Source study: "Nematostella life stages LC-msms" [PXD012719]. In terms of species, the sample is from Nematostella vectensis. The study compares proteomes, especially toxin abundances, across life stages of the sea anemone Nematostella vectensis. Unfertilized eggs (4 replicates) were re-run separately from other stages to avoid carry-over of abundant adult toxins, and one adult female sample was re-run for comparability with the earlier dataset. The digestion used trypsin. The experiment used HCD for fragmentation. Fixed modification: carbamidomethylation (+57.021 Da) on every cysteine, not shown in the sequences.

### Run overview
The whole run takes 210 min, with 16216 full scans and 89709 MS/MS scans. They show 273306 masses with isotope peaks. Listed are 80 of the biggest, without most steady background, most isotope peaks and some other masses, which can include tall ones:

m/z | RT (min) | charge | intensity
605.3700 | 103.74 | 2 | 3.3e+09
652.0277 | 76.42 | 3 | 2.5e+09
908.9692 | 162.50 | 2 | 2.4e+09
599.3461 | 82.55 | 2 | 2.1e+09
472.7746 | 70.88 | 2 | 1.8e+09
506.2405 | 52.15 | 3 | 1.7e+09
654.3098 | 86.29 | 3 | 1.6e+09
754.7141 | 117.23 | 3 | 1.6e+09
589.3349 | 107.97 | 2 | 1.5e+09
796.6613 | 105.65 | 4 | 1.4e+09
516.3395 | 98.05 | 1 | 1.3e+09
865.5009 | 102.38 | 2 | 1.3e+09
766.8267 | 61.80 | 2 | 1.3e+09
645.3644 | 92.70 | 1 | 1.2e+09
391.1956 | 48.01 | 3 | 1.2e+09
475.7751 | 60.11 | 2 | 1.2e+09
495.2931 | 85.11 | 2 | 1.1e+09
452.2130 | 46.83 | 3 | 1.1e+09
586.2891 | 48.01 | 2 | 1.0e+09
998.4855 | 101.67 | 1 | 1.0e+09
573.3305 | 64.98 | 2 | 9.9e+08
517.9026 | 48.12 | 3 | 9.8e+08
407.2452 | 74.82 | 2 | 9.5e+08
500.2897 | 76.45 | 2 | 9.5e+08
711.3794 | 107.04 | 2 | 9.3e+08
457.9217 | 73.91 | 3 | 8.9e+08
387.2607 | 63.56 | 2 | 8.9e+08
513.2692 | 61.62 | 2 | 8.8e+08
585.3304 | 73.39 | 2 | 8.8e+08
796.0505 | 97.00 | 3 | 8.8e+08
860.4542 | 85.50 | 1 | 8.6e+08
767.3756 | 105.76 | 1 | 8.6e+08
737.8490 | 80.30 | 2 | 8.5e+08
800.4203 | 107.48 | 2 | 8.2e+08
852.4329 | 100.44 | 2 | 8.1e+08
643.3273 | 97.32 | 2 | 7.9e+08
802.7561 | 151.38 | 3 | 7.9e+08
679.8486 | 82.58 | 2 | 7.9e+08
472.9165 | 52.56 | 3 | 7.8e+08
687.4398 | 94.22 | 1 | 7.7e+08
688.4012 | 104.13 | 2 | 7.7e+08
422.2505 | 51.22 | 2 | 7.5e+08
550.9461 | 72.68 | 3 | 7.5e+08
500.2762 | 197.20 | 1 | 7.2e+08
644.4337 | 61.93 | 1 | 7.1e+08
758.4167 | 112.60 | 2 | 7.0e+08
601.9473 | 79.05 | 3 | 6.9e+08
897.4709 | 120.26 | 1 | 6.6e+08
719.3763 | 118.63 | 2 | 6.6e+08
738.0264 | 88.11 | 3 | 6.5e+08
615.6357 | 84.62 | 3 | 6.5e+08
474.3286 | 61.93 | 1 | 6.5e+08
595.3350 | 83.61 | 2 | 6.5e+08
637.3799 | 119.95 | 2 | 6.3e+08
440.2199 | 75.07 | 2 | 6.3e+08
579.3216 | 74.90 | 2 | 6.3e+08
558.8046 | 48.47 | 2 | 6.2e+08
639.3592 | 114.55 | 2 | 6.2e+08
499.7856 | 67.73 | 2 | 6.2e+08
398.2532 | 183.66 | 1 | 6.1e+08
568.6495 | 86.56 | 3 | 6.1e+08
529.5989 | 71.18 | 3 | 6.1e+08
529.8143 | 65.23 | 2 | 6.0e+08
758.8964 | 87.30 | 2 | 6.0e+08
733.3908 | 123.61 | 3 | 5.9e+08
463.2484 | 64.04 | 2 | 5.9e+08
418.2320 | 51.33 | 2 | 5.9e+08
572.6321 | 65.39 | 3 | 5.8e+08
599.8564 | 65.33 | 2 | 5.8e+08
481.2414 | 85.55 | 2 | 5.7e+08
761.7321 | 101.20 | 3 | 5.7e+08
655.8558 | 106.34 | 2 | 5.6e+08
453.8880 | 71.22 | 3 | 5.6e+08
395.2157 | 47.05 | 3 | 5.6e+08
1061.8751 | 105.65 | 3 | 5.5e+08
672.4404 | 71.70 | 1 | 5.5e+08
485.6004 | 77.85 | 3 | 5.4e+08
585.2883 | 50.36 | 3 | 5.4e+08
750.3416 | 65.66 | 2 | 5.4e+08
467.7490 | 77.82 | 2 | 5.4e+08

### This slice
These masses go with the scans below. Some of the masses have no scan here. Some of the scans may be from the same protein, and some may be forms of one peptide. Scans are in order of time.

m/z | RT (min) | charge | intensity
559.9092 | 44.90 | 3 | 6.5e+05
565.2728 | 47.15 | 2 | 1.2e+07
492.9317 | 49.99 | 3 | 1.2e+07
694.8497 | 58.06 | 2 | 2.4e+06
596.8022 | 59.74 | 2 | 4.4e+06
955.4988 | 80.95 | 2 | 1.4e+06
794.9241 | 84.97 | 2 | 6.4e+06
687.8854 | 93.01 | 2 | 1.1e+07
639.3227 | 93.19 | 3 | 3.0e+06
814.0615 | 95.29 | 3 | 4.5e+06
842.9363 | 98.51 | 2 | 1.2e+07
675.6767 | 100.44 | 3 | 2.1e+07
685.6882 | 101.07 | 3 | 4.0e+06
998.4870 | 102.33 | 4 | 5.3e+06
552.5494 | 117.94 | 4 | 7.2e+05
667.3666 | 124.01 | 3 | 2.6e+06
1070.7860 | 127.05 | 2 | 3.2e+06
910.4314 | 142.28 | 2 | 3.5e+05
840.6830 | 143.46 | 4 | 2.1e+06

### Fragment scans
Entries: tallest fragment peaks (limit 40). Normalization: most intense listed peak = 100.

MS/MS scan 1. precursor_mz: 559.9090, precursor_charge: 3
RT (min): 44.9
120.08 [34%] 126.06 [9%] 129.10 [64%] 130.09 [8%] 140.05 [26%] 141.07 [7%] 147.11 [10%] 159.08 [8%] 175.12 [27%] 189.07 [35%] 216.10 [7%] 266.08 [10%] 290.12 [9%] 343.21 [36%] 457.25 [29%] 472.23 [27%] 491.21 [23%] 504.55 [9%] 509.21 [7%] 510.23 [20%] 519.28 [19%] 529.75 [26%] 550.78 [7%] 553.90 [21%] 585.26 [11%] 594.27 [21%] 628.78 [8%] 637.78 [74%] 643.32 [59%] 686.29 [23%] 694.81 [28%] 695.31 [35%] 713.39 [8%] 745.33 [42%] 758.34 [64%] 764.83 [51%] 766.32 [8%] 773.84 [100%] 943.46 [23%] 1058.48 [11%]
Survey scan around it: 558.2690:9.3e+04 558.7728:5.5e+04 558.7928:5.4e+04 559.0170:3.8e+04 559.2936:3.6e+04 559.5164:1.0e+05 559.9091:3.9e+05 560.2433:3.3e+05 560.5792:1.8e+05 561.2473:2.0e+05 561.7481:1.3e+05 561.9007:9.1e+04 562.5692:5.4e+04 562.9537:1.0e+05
Fragment matches:
mz,ion
175.12,y1 +R
343.21,y3 +PA
457.25,y4 +N
643.32,y6 +GE
758.34,y7 +D
943.46,y9 +GK
472.23,y9++
1058.48,y10 +D
529.75,y10++
594.27,y11++ +E
637.78,y12++ +S
694.81,y13++ +N
745.33,y14++ +T
773.84,y15++ +G
189.07,b2 +MG
290.12,b3 +T
585.26,y11-H2O++
628.78,y12-H2O++
686.29,y13-NH3++
764.83,y15-H2O++
553.90,precursor-H2O+++
141.07,int(GT-H2O)
159.08,int(GT)
216.10,int(TN)
695.31,y13++ isotope
Likeliest peptide: MGTNSEDGKDGENPAR [0.99]
Source protein: Sulfatase-modifying factor enzyme-like domain-containing protein (NEMVEDRAFT_v1g203787, A7RXX9)

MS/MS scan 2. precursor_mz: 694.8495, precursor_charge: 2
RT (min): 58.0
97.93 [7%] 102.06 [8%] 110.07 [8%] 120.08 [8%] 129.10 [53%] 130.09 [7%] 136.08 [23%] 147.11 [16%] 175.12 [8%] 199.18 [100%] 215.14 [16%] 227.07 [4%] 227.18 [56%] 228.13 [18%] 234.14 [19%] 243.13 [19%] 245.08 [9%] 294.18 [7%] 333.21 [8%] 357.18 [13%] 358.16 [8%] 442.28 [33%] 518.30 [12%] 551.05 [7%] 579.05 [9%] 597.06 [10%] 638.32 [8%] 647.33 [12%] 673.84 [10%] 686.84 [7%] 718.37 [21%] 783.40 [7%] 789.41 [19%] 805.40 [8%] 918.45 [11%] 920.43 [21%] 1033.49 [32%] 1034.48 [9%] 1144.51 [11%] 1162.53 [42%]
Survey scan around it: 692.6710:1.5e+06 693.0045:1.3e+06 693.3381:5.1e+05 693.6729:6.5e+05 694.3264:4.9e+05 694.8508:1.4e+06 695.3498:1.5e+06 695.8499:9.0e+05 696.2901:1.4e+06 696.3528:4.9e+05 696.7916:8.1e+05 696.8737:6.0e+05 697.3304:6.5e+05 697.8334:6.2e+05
Fragment matches:
mz,ion
147.11,y1 +K
234.14,y2 +S
333.21,y3 +V
518.30,y5 +NA
647.33,y6 +E
718.37,y7 +A
789.41,y8 +A
918.45,y9 +E
1033.49,y10 +D
1162.53,y11 +E
638.32,y12++ +L
227.18,b2 +IL
129.10,y1-H2O
130.09,y1-NH3
1144.51,y11-H2O
199.18,a2
215.14,int(LE-CO)
227.07,int(ED-H2O)
243.13,int(LE)
245.08,int(ED)
358.16,int(LED)
102.06,imm(E)
Likeliest peptide: ILEDEAAENAVSK [0.99]
Source protein: Outer dynein arm-docking complex subunit 4 (NEMVEDRAFT_v1g99563, A7S020)

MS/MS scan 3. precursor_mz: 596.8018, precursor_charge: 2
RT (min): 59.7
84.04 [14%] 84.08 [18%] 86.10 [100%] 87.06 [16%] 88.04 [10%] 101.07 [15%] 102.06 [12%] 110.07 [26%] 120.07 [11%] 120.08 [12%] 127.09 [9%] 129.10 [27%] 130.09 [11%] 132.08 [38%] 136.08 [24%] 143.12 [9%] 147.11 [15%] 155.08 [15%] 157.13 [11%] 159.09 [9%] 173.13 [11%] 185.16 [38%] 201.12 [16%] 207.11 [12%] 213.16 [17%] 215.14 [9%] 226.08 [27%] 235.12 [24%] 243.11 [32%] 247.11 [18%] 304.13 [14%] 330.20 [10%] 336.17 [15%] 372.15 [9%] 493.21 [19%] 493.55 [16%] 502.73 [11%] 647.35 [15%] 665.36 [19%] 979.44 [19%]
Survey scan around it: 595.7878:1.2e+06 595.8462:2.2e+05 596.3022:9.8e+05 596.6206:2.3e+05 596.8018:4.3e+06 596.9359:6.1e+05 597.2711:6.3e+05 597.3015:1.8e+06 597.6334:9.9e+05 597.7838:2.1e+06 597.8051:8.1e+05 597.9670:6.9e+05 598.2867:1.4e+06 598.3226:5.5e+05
Fragment matches:
mz,ion
120.07,y1 +T
330.20,y3 +PL
665.36,y6 +PHT
243.11,b2 +NQ
372.15,b3 +E
102.06,y1-H2O
215.14,y2-H2O
647.35,y6-H2O
226.08,b2-NH3
87.06,a1
336.17,int(PHT)
84.04,imm(E-H2O)
86.10,imm(L/I)
101.07,imm(Q)
110.07,imm(H)
Likeliest peptide: NQEGVPHTPLT [0.99]
Source protein: Proteasome subunit beta (NEMVEDRAFT_v1g191787, A7SNR2)

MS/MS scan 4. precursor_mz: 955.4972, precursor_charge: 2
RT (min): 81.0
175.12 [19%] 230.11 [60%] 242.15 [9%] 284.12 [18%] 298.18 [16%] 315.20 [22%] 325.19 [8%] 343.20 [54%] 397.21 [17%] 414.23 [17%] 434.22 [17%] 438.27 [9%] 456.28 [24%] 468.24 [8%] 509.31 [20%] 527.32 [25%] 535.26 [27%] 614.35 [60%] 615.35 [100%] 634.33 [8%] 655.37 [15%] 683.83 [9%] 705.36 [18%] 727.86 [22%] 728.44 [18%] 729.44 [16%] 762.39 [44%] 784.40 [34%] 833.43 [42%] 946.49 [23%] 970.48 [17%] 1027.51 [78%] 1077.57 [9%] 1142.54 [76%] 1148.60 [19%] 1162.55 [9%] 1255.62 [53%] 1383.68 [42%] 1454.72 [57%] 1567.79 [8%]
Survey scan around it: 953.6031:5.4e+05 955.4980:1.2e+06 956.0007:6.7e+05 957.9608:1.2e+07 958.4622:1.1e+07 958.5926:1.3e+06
Fragment matches:
mz,ion
175.12,y1 +R
434.22,y3 +CV
535.26,y4 +T
634.33,y5 +V
762.39,y7 +GA
833.43,y8 +A
970.48,y9 +H
1027.51,y10 +G
1142.54,y11 +D
1255.62,y12 +L
1383.68,y13 +Q
1454.72,y14 +A
727.86,y14++
1567.79,y15 +L
784.40,y15++
230.11,b3 +TGA
343.20,b4 +L
456.28,b5 +L
527.32,b6 +A
655.37,b7 +Q
1077.57,b11
1148.60,b12 +A
683.83,y13-NH3++
325.19,b4-H2O
438.27,b5-H2O
509.31,b6-H2O
315.20,a4
946.49,precursor-H2O++
242.15,int(QL)
Likeliest peptide: TGALLAQLDGHAGAVTCVR [0.99]
Source protein: WD40 repeat-like protein (NEMVEDRAFT_v1g94209, A7RUR9)

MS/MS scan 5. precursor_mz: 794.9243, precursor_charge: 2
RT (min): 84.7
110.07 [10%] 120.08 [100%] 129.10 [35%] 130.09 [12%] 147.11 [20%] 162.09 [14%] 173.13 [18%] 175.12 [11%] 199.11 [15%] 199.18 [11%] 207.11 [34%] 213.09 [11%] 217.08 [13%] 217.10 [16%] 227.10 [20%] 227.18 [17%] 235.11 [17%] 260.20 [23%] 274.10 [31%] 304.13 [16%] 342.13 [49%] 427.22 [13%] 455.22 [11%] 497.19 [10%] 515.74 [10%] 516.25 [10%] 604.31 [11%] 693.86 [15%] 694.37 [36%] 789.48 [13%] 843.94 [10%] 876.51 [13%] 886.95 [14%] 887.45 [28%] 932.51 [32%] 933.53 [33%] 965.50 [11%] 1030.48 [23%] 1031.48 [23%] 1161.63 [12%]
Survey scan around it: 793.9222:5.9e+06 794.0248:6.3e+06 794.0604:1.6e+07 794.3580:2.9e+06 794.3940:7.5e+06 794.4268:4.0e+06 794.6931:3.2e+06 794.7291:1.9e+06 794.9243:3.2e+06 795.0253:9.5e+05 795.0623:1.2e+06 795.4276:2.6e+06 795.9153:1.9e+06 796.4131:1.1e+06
Fragment matches:
mz,ion
175.12,y1 +R
227.18,b2 +II
199.18,a2
120.08,imm(F)
Likeliest peptide: IIIVEQSGDTPFNR [0.50]; or PTPMIDTKHKTYR isolated at M+1 [0.15]; or something unlisted [0.35]
The evidence is split between these peptides.
Source protein: Beta-1,4-N-acetylgalactosaminyltransferase bre-4 (NEMVEDRAFT_v1g178089, A7RHV5), if the peptide is right

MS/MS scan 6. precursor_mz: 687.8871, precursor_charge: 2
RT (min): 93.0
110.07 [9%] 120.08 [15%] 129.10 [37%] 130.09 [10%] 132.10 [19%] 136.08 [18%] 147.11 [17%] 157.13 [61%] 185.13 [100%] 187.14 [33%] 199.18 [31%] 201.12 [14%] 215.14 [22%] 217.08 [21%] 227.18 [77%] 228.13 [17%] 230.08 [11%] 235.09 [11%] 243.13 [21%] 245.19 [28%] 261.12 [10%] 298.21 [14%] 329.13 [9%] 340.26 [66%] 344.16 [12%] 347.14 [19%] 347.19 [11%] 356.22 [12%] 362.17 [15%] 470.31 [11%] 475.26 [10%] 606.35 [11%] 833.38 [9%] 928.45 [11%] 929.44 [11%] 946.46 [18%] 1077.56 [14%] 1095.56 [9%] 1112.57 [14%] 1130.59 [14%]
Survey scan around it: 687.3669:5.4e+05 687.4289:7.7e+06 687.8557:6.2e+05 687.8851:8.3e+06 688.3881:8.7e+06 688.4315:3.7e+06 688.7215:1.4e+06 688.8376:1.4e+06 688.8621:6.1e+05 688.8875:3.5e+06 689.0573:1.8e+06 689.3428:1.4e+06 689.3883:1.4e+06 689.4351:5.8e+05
Fragment matches:
mz,ion
132.10,y1 +L
245.19,y2 +I
606.35,y5 +PYT
1077.56,y9
185.13,b2 +LA
298.21,b3 +L
1130.59,b10
227.18,y2-H2O
1112.57,b10-H2O
157.13,a2
344.16,int(PYT-H2O)
362.17,int(PYT)
475.26,int(PYTI)
136.08,imm(Y)
Likeliest peptide: LALNDNKPYTIL [0.85]; or something unlisted [0.15]
Source protein: alkaline phosphatase (NEMVEDRAFT_v1g162264, A7RSL3)

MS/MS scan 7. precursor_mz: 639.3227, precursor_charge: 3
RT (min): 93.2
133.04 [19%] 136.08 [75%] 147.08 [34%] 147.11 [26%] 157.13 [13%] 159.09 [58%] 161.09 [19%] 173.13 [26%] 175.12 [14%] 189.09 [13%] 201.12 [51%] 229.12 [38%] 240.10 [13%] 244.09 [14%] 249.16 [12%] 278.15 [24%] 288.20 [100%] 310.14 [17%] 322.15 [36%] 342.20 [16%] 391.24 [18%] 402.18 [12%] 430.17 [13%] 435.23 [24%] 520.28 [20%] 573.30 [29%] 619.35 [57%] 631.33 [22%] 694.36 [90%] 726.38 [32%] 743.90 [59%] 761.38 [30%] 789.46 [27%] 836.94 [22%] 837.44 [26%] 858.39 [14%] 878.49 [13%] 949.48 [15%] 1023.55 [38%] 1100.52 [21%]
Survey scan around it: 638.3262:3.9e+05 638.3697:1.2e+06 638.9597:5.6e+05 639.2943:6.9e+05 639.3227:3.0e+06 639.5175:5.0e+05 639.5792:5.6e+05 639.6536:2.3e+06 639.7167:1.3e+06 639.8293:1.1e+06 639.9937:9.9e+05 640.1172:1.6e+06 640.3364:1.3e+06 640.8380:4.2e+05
Fragment matches:
mz,ion
175.12,y1 +R
288.20,y2 +L
761.38,y7
573.30,y10++ +IRD
694.36,y12++ +LE
743.90,y13++ +V
836.94,y14++ +W
244.09,b3 +GGE
430.17,b4 +W
858.39,y8-H2O
402.18,a4
342.20,int(VLE)
159.09,imm(W)
837.44,y14++ isotope
Likeliest peptide: GGEWVLEIRDPSSSDLR [0.90]
Source protein: Uncharacterized protein (NEMVEDRAFT_v1g240898, A7RV51)

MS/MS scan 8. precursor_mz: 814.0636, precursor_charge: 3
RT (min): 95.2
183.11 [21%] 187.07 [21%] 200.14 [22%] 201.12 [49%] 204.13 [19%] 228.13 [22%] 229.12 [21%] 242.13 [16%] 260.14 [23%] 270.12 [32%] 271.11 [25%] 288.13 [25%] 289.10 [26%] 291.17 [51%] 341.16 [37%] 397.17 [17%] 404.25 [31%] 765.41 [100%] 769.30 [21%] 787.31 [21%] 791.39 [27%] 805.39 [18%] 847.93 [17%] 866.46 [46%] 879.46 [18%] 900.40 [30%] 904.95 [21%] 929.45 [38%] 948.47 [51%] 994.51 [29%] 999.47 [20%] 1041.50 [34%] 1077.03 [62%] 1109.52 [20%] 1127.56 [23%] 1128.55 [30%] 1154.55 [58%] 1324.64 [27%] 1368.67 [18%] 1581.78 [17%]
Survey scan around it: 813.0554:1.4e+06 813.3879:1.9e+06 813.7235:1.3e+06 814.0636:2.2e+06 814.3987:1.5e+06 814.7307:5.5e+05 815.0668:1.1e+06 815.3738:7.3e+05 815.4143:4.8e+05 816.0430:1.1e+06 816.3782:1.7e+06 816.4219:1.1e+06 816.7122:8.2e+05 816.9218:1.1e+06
Fragment matches:
mz,ion
879.46,y7
1109.52,y9 +DD
1324.64,y11 +SK
1581.78,y14 +GSI
791.39,y14++
847.93,y15++ +L
904.95,y16++ +N
948.47,y17++ +S
1041.50,y18++ +W
1077.03,y19++ +A
1127.56,y20++ +T
288.13,b2 +WT
270.12,b2-H2O
341.16,b3-H2O
260.14,a2
Likeliest peptide: WTAWSNLGSISKDDAQEQYIK [0.99]
Source protein: Delta(3),Delta(2)-enoyl-CoA isomerase (NEMVEDRAFT_v1g194333, A7SWU2)

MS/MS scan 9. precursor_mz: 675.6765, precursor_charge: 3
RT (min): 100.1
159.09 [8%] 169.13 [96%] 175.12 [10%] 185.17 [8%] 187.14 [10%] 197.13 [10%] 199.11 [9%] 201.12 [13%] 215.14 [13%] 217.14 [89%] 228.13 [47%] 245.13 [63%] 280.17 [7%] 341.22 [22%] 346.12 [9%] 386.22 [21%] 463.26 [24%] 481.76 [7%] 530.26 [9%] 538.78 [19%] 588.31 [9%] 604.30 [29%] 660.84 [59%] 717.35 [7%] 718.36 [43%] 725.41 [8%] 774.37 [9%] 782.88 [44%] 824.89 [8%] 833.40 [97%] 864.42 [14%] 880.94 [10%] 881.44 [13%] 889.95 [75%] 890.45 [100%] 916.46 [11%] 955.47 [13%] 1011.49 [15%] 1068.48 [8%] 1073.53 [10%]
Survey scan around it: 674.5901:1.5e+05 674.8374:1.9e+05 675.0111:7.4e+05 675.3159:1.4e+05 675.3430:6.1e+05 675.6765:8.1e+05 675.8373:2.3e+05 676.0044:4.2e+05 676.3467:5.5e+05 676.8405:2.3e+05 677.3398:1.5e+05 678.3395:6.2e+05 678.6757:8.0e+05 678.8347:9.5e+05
Fragment matches:
mz,ion
175.12,y1 +R
386.22,y4 +PGG
481.76,y9++
538.78,y10++ +N
604.30,y11++ +M
660.84,y12++ +L
718.36,y13++ +D
782.88,y14++ +E
833.40,y15++ +T
889.95,y16++ +L
955.47,y17++ +M
245.13,b2 +LM
588.31,b5 +LTE
725.41,y7-NH3
774.37,y14-NH3++
824.89,y15-NH3++
880.94,y16-H2O++
881.44,y16-NH3++
217.14,a2
187.14,int(LT-CO)
197.13,int(LT-H2O)
201.12,int(SI)
215.14,int(LT)
346.12,int(TED)
890.45,y16++ isotope
Likeliest peptide: LMLTEDLMNGYSIRPGGR isolated at M+2 [0.99]
Source protein: Uncharacterized protein (NEMVEDRAFT_v1g240898, A7RV51)

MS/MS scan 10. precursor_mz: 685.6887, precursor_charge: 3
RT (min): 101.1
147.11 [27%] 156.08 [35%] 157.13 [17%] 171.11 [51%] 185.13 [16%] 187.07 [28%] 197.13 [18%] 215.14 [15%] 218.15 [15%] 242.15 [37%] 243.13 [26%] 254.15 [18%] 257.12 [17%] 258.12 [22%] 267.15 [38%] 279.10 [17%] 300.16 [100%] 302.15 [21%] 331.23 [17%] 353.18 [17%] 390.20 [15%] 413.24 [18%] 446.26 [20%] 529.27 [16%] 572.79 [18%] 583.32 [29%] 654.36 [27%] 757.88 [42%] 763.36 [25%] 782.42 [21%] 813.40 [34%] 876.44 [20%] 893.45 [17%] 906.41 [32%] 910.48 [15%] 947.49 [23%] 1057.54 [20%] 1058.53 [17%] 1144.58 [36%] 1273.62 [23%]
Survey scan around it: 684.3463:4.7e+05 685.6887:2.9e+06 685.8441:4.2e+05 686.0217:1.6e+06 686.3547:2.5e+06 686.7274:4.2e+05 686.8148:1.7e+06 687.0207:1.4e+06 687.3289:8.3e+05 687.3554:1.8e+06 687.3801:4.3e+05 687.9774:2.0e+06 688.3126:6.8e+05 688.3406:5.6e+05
Fragment matches:
mz,ion
147.11,y1 +K
218.15,y2 +A
331.23,y3 +L
446.26,y4 +D
583.32,y5 +H
654.36,y6 +A
782.42,y7 +Q
910.48,y8 +Q
1057.54,y9 +F
529.27,y9++
1144.58,y10 +S
572.79,y10++
1273.62,y11 +E
757.88,y14++ +GAL
171.11,b2 +LG
300.16,b3 +E
413.24,b4 +L
893.45,y8-NH3
813.40,y15-NH3++
157.13,int(AL-CO)
185.13,int(AL)
187.07,int(GE)
215.14,int(EL-CO)
242.15,int(LQ)
243.13,int(EL)
257.12,int(QQ)
Likeliest peptide: LGELQGALESFQQAHDLAK [0.99]
Source protein: Outer dynein arm-docking complex subunit 4 (NEMVEDRAFT_v1g99563, A7S020)

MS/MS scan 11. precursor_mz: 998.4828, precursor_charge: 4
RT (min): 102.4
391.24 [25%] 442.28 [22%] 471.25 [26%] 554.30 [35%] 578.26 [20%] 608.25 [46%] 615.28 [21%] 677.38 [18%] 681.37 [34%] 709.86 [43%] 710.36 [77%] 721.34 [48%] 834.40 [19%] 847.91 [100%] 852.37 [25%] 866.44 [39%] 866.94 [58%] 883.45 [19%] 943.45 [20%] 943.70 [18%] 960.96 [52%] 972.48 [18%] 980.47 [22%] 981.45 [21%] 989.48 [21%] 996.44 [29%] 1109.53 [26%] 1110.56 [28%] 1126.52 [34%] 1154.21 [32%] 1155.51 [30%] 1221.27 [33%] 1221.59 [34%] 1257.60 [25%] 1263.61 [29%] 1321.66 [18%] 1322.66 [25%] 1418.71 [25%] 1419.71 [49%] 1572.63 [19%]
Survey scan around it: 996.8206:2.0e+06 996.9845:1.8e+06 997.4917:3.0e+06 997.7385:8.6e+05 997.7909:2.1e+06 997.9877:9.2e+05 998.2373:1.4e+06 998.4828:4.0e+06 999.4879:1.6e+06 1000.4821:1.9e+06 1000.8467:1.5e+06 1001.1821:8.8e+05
Fragment matches: none
Likeliest peptide: not identified

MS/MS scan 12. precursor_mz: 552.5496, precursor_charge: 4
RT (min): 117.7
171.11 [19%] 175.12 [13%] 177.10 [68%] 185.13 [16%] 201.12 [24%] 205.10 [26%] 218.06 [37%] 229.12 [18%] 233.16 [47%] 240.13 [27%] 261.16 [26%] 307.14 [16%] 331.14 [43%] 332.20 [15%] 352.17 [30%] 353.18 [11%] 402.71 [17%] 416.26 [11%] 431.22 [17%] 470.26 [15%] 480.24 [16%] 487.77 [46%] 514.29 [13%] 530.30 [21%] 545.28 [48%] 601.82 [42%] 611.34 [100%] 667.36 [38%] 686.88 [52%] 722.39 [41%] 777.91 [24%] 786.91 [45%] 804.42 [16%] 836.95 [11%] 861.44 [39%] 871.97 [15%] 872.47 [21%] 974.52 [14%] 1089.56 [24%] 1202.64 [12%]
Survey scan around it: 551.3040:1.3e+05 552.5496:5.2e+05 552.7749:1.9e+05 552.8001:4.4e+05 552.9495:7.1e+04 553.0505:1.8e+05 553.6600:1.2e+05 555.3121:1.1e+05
Fragment matches:
mz,ion
175.12,y1 +R
416.26,y4 +GIA
530.30,y5 +N
667.36,y6 +H
804.42,y7 +H
402.71,y7++
861.44,y8 +G
431.22,y8++
974.52,y9 +I
487.77,y9++
1089.56,y10 +D
545.28,y10++
1202.64,y11 +I
601.82,y11++
686.88,y13++ +GL
722.39,y14++ +A
786.91,y15++ +E
871.97,y17++ +AV
205.10,b2 +GF
352.17,b3 +F
777.91,y15-H2O++
177.10,a2
171.11,int(AV)
185.13,int(LA)
201.12,int(VE-CO)
229.12,int(VE)
233.16,int(FL-CO)
261.16,int(FL)
332.20,int(FLA)
872.47,y17++ isotope
Likeliest peptide: GFFLAVEAGLIDIGHHNGIAR [0.99]
Source protein: alkaline phosphatase (NEMVEDRAFT_v1g162264, A7RSL3)

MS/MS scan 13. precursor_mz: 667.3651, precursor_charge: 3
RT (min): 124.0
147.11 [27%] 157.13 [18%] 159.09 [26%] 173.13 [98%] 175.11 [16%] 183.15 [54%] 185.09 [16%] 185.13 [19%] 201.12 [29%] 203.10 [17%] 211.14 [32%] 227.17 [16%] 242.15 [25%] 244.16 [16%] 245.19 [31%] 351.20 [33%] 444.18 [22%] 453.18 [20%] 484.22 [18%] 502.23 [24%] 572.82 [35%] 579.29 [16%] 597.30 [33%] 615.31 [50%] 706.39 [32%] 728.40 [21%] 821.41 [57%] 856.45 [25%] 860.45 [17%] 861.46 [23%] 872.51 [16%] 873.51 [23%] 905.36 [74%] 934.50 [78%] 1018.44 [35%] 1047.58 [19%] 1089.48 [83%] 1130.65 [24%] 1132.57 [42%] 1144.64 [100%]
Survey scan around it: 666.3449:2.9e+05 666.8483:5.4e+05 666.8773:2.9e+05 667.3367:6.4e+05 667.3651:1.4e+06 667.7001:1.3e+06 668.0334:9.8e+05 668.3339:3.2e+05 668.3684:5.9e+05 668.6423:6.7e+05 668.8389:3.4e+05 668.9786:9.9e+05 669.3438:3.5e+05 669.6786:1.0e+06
Fragment matches:
mz,ion
147.11,y1 +K
351.20,y3 +GF
706.39,y6 +NQI
821.41,y7 +D
934.50,y8 +L
1047.58,y9 +L
1144.64,y10 +P
572.82,y10++
502.23,b7
615.31,b8 +L
728.40,b9 +L
856.45,b10 +Q
484.22,b7-H2O
597.30,b8-H2O
157.13,int(AL-CO)
183.15,int(PL-CO)
185.13,int(AL)
211.14,int(PL)
227.17,int(LL)
242.15,int(LQ)
Likeliest peptide: AGGSASALLQPLLDNQIGFK [0.99]
Source protein: Proteasome subunit beta (NEMVEDRAFT_v1g191787, A7SNR2)

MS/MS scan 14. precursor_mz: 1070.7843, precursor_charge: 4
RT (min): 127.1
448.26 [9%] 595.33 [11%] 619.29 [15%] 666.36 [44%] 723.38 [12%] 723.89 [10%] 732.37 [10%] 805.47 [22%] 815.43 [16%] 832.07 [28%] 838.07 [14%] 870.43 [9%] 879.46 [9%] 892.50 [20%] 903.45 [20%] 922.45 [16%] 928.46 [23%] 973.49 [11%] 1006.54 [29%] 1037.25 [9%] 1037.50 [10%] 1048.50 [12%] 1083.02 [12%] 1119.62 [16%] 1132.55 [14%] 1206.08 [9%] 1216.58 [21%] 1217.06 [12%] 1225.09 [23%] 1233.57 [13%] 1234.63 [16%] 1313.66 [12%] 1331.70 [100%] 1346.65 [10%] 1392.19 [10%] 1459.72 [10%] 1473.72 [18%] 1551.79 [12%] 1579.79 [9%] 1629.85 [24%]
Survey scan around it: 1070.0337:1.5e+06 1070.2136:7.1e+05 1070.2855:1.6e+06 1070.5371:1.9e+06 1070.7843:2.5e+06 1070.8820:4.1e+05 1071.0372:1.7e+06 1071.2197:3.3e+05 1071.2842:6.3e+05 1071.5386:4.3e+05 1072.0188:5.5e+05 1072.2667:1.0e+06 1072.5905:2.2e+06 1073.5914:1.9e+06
Fragment matches:
mz,ion
448.26,y4
595.33,y5 +F
805.47,y7 +PI
892.50,y8 +S
1006.54,y9 +N
1119.62,y10 +I
1331.70,y12 +PD
666.36,y12++
1551.79,y14 +GY
815.43,y22+++
1629.85,y30++
1233.57,b11
1346.65,b12 +I
1083.02,b20++
1132.55,b21++ +V
1206.08,b22++ +F
838.07,b23+++ +T
1392.19,b26++ +LTG
928.46,b26+++
1473.72,b27++ +Y
Likeliest peptide: AVEMTDKEDTLIISTADHGHVFTLTGYPDINSPIFGLMK isolated at M+3 [0.99]
Source protein: alkaline phosphatase (NEMVEDRAFT_v1g162264, A7RSL3)

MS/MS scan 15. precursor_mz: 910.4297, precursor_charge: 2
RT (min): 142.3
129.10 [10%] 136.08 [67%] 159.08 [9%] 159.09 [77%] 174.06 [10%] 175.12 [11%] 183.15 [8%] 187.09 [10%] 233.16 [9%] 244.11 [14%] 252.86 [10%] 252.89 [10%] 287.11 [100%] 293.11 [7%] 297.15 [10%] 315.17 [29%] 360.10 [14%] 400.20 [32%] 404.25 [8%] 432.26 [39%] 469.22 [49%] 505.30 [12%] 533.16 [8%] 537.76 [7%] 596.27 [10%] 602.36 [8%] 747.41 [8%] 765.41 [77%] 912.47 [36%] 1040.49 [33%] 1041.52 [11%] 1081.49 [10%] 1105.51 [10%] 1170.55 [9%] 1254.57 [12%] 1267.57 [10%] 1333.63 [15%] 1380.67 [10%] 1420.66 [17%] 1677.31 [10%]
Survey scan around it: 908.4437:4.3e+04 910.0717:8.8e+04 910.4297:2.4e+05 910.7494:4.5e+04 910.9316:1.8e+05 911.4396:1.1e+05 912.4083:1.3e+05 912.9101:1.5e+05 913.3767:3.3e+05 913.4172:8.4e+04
Fragment matches:
mz,ion
404.25,y4
505.30,y5 +T
765.41,y7 +PY
912.47,y8 +F
1041.52,y9 +E
1170.55,y10 +E
1333.63,y11 +Y
1420.66,y12 +S
287.11,b2 +[+43.0058]-GW
400.20,b3 +L
129.10,y1-H2O
747.41,y7-H2O
469.22,b4-H2O
293.11,int(YE)
136.08,imm(Y)
159.09,imm(W)
Likeliest peptide: [+43.0058]-GWLSYEEFPYTGLSK [0.85]; or something unlisted [0.15]
Source protein: alkaline phosphatase (NEMVEDRAFT_v1g162264, A7RSL3)

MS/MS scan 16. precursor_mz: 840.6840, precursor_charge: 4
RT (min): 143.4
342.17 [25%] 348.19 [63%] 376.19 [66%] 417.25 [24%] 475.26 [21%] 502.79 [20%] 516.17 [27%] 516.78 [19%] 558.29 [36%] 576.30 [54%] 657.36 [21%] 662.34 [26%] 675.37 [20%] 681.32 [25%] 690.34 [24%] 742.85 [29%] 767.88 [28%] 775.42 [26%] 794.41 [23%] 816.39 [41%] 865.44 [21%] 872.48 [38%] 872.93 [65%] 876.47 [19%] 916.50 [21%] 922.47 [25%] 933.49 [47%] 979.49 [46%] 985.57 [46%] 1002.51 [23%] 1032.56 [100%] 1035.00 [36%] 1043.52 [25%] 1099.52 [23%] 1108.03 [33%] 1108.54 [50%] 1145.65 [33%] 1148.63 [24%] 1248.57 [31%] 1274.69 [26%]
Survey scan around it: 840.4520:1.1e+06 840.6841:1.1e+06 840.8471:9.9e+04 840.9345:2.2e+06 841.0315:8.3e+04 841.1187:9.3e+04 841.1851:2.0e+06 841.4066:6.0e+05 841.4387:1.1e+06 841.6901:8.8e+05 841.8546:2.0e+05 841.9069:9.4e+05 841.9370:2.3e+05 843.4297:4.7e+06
Fragment matches: none
Likeliest peptide: unknown

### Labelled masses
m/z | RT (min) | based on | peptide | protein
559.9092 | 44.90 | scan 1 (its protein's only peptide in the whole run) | MGTNSEDGKDGENPAR | Sulfatase-modifying factor enzyme-like domain-containing protein (A7RXX9) (rests on one peptide)
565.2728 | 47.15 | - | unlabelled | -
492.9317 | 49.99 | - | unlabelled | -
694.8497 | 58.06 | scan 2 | ILEDEAAENAVSK | Outer dynein arm-docking complex subunit 4 (A7S020)
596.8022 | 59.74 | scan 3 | NQEGVPHTPLT | Proteasome subunit beta (A7SNR2)
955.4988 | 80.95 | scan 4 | TGALLAQLDGHAGAVTCVR | WD40 repeat-like protein (A7RUR9)
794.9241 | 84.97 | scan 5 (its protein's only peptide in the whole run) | IIIVEQSGDTPFNR (uncertain) | Beta-1,4-N-acetylgalactosaminyltransferase bre-4 (A7RHV5), if the peptide is right (rests on one peptide)
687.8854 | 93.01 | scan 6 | LALNDNKPYTIL | alkaline phosphatase (A7RSL3)
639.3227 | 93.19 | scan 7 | GGEWVLEIRDPSSSDLR | Uncharacterized protein (A7RV51)
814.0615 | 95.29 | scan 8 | WTAWSNLGSISKDDAQEQYIK | Delta(3),Delta(2)-enoyl-CoA isomerase (A7SWU2)
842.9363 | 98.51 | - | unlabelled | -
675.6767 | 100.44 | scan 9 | LMLTEDLMNGYSIRPGGR isolated at M+2 | Uncharacterized protein (A7RV51)
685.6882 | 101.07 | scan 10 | LGELQGALESFQQAHDLAK | Outer dynein arm-docking complex subunit 4 (A7S020)
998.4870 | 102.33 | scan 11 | unlabelled | -
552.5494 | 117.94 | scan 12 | GFFLAVEAGLIDIGHHNGIAR | alkaline phosphatase (A7RSL3)
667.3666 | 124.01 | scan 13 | AGGSASALLQPLLDNQIGFK | Proteasome subunit beta (A7SNR2)
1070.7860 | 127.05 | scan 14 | AVEMTDKEDTLIISTADHGHVFTLTGYPDINSPIFGLMK isolated at M+3 | alkaline phosphatase (A7RSL3)
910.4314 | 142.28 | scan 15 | [+43.0058]-GWLSYEEFPYTGLSK | alkaline phosphatase (A7RSL3)
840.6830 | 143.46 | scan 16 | unlabelled | -

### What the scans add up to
- Scans 2 and 10: 2 peptides of Outer dynein arm-docking complex subunit 4 (NEMVEDRAFT_v1g99563, A7S020). These scans cover residues 456-487 of its 501 residues.
- Scans 3 and 13: 2 peptides of Proteasome subunit beta (NEMVEDRAFT_v1g191787, A7SNR2). These scans cover residues 153-183 of its 229 residues.
- Scans 6, 12, 14 and 15: 4 peptides of alkaline phosphatase (NEMVEDRAFT_v1g162264, A7RSL3). These scans cover residues 89-103, 334-354, 370-408 and 415-426 of its 545 residues.
- Scans 7 and 9: 2 peptides of Uncharacterized protein (NEMVEDRAFT_v1g240898, A7RV51). These scans cover residues 708-725 and 733-749 of its 794 residues.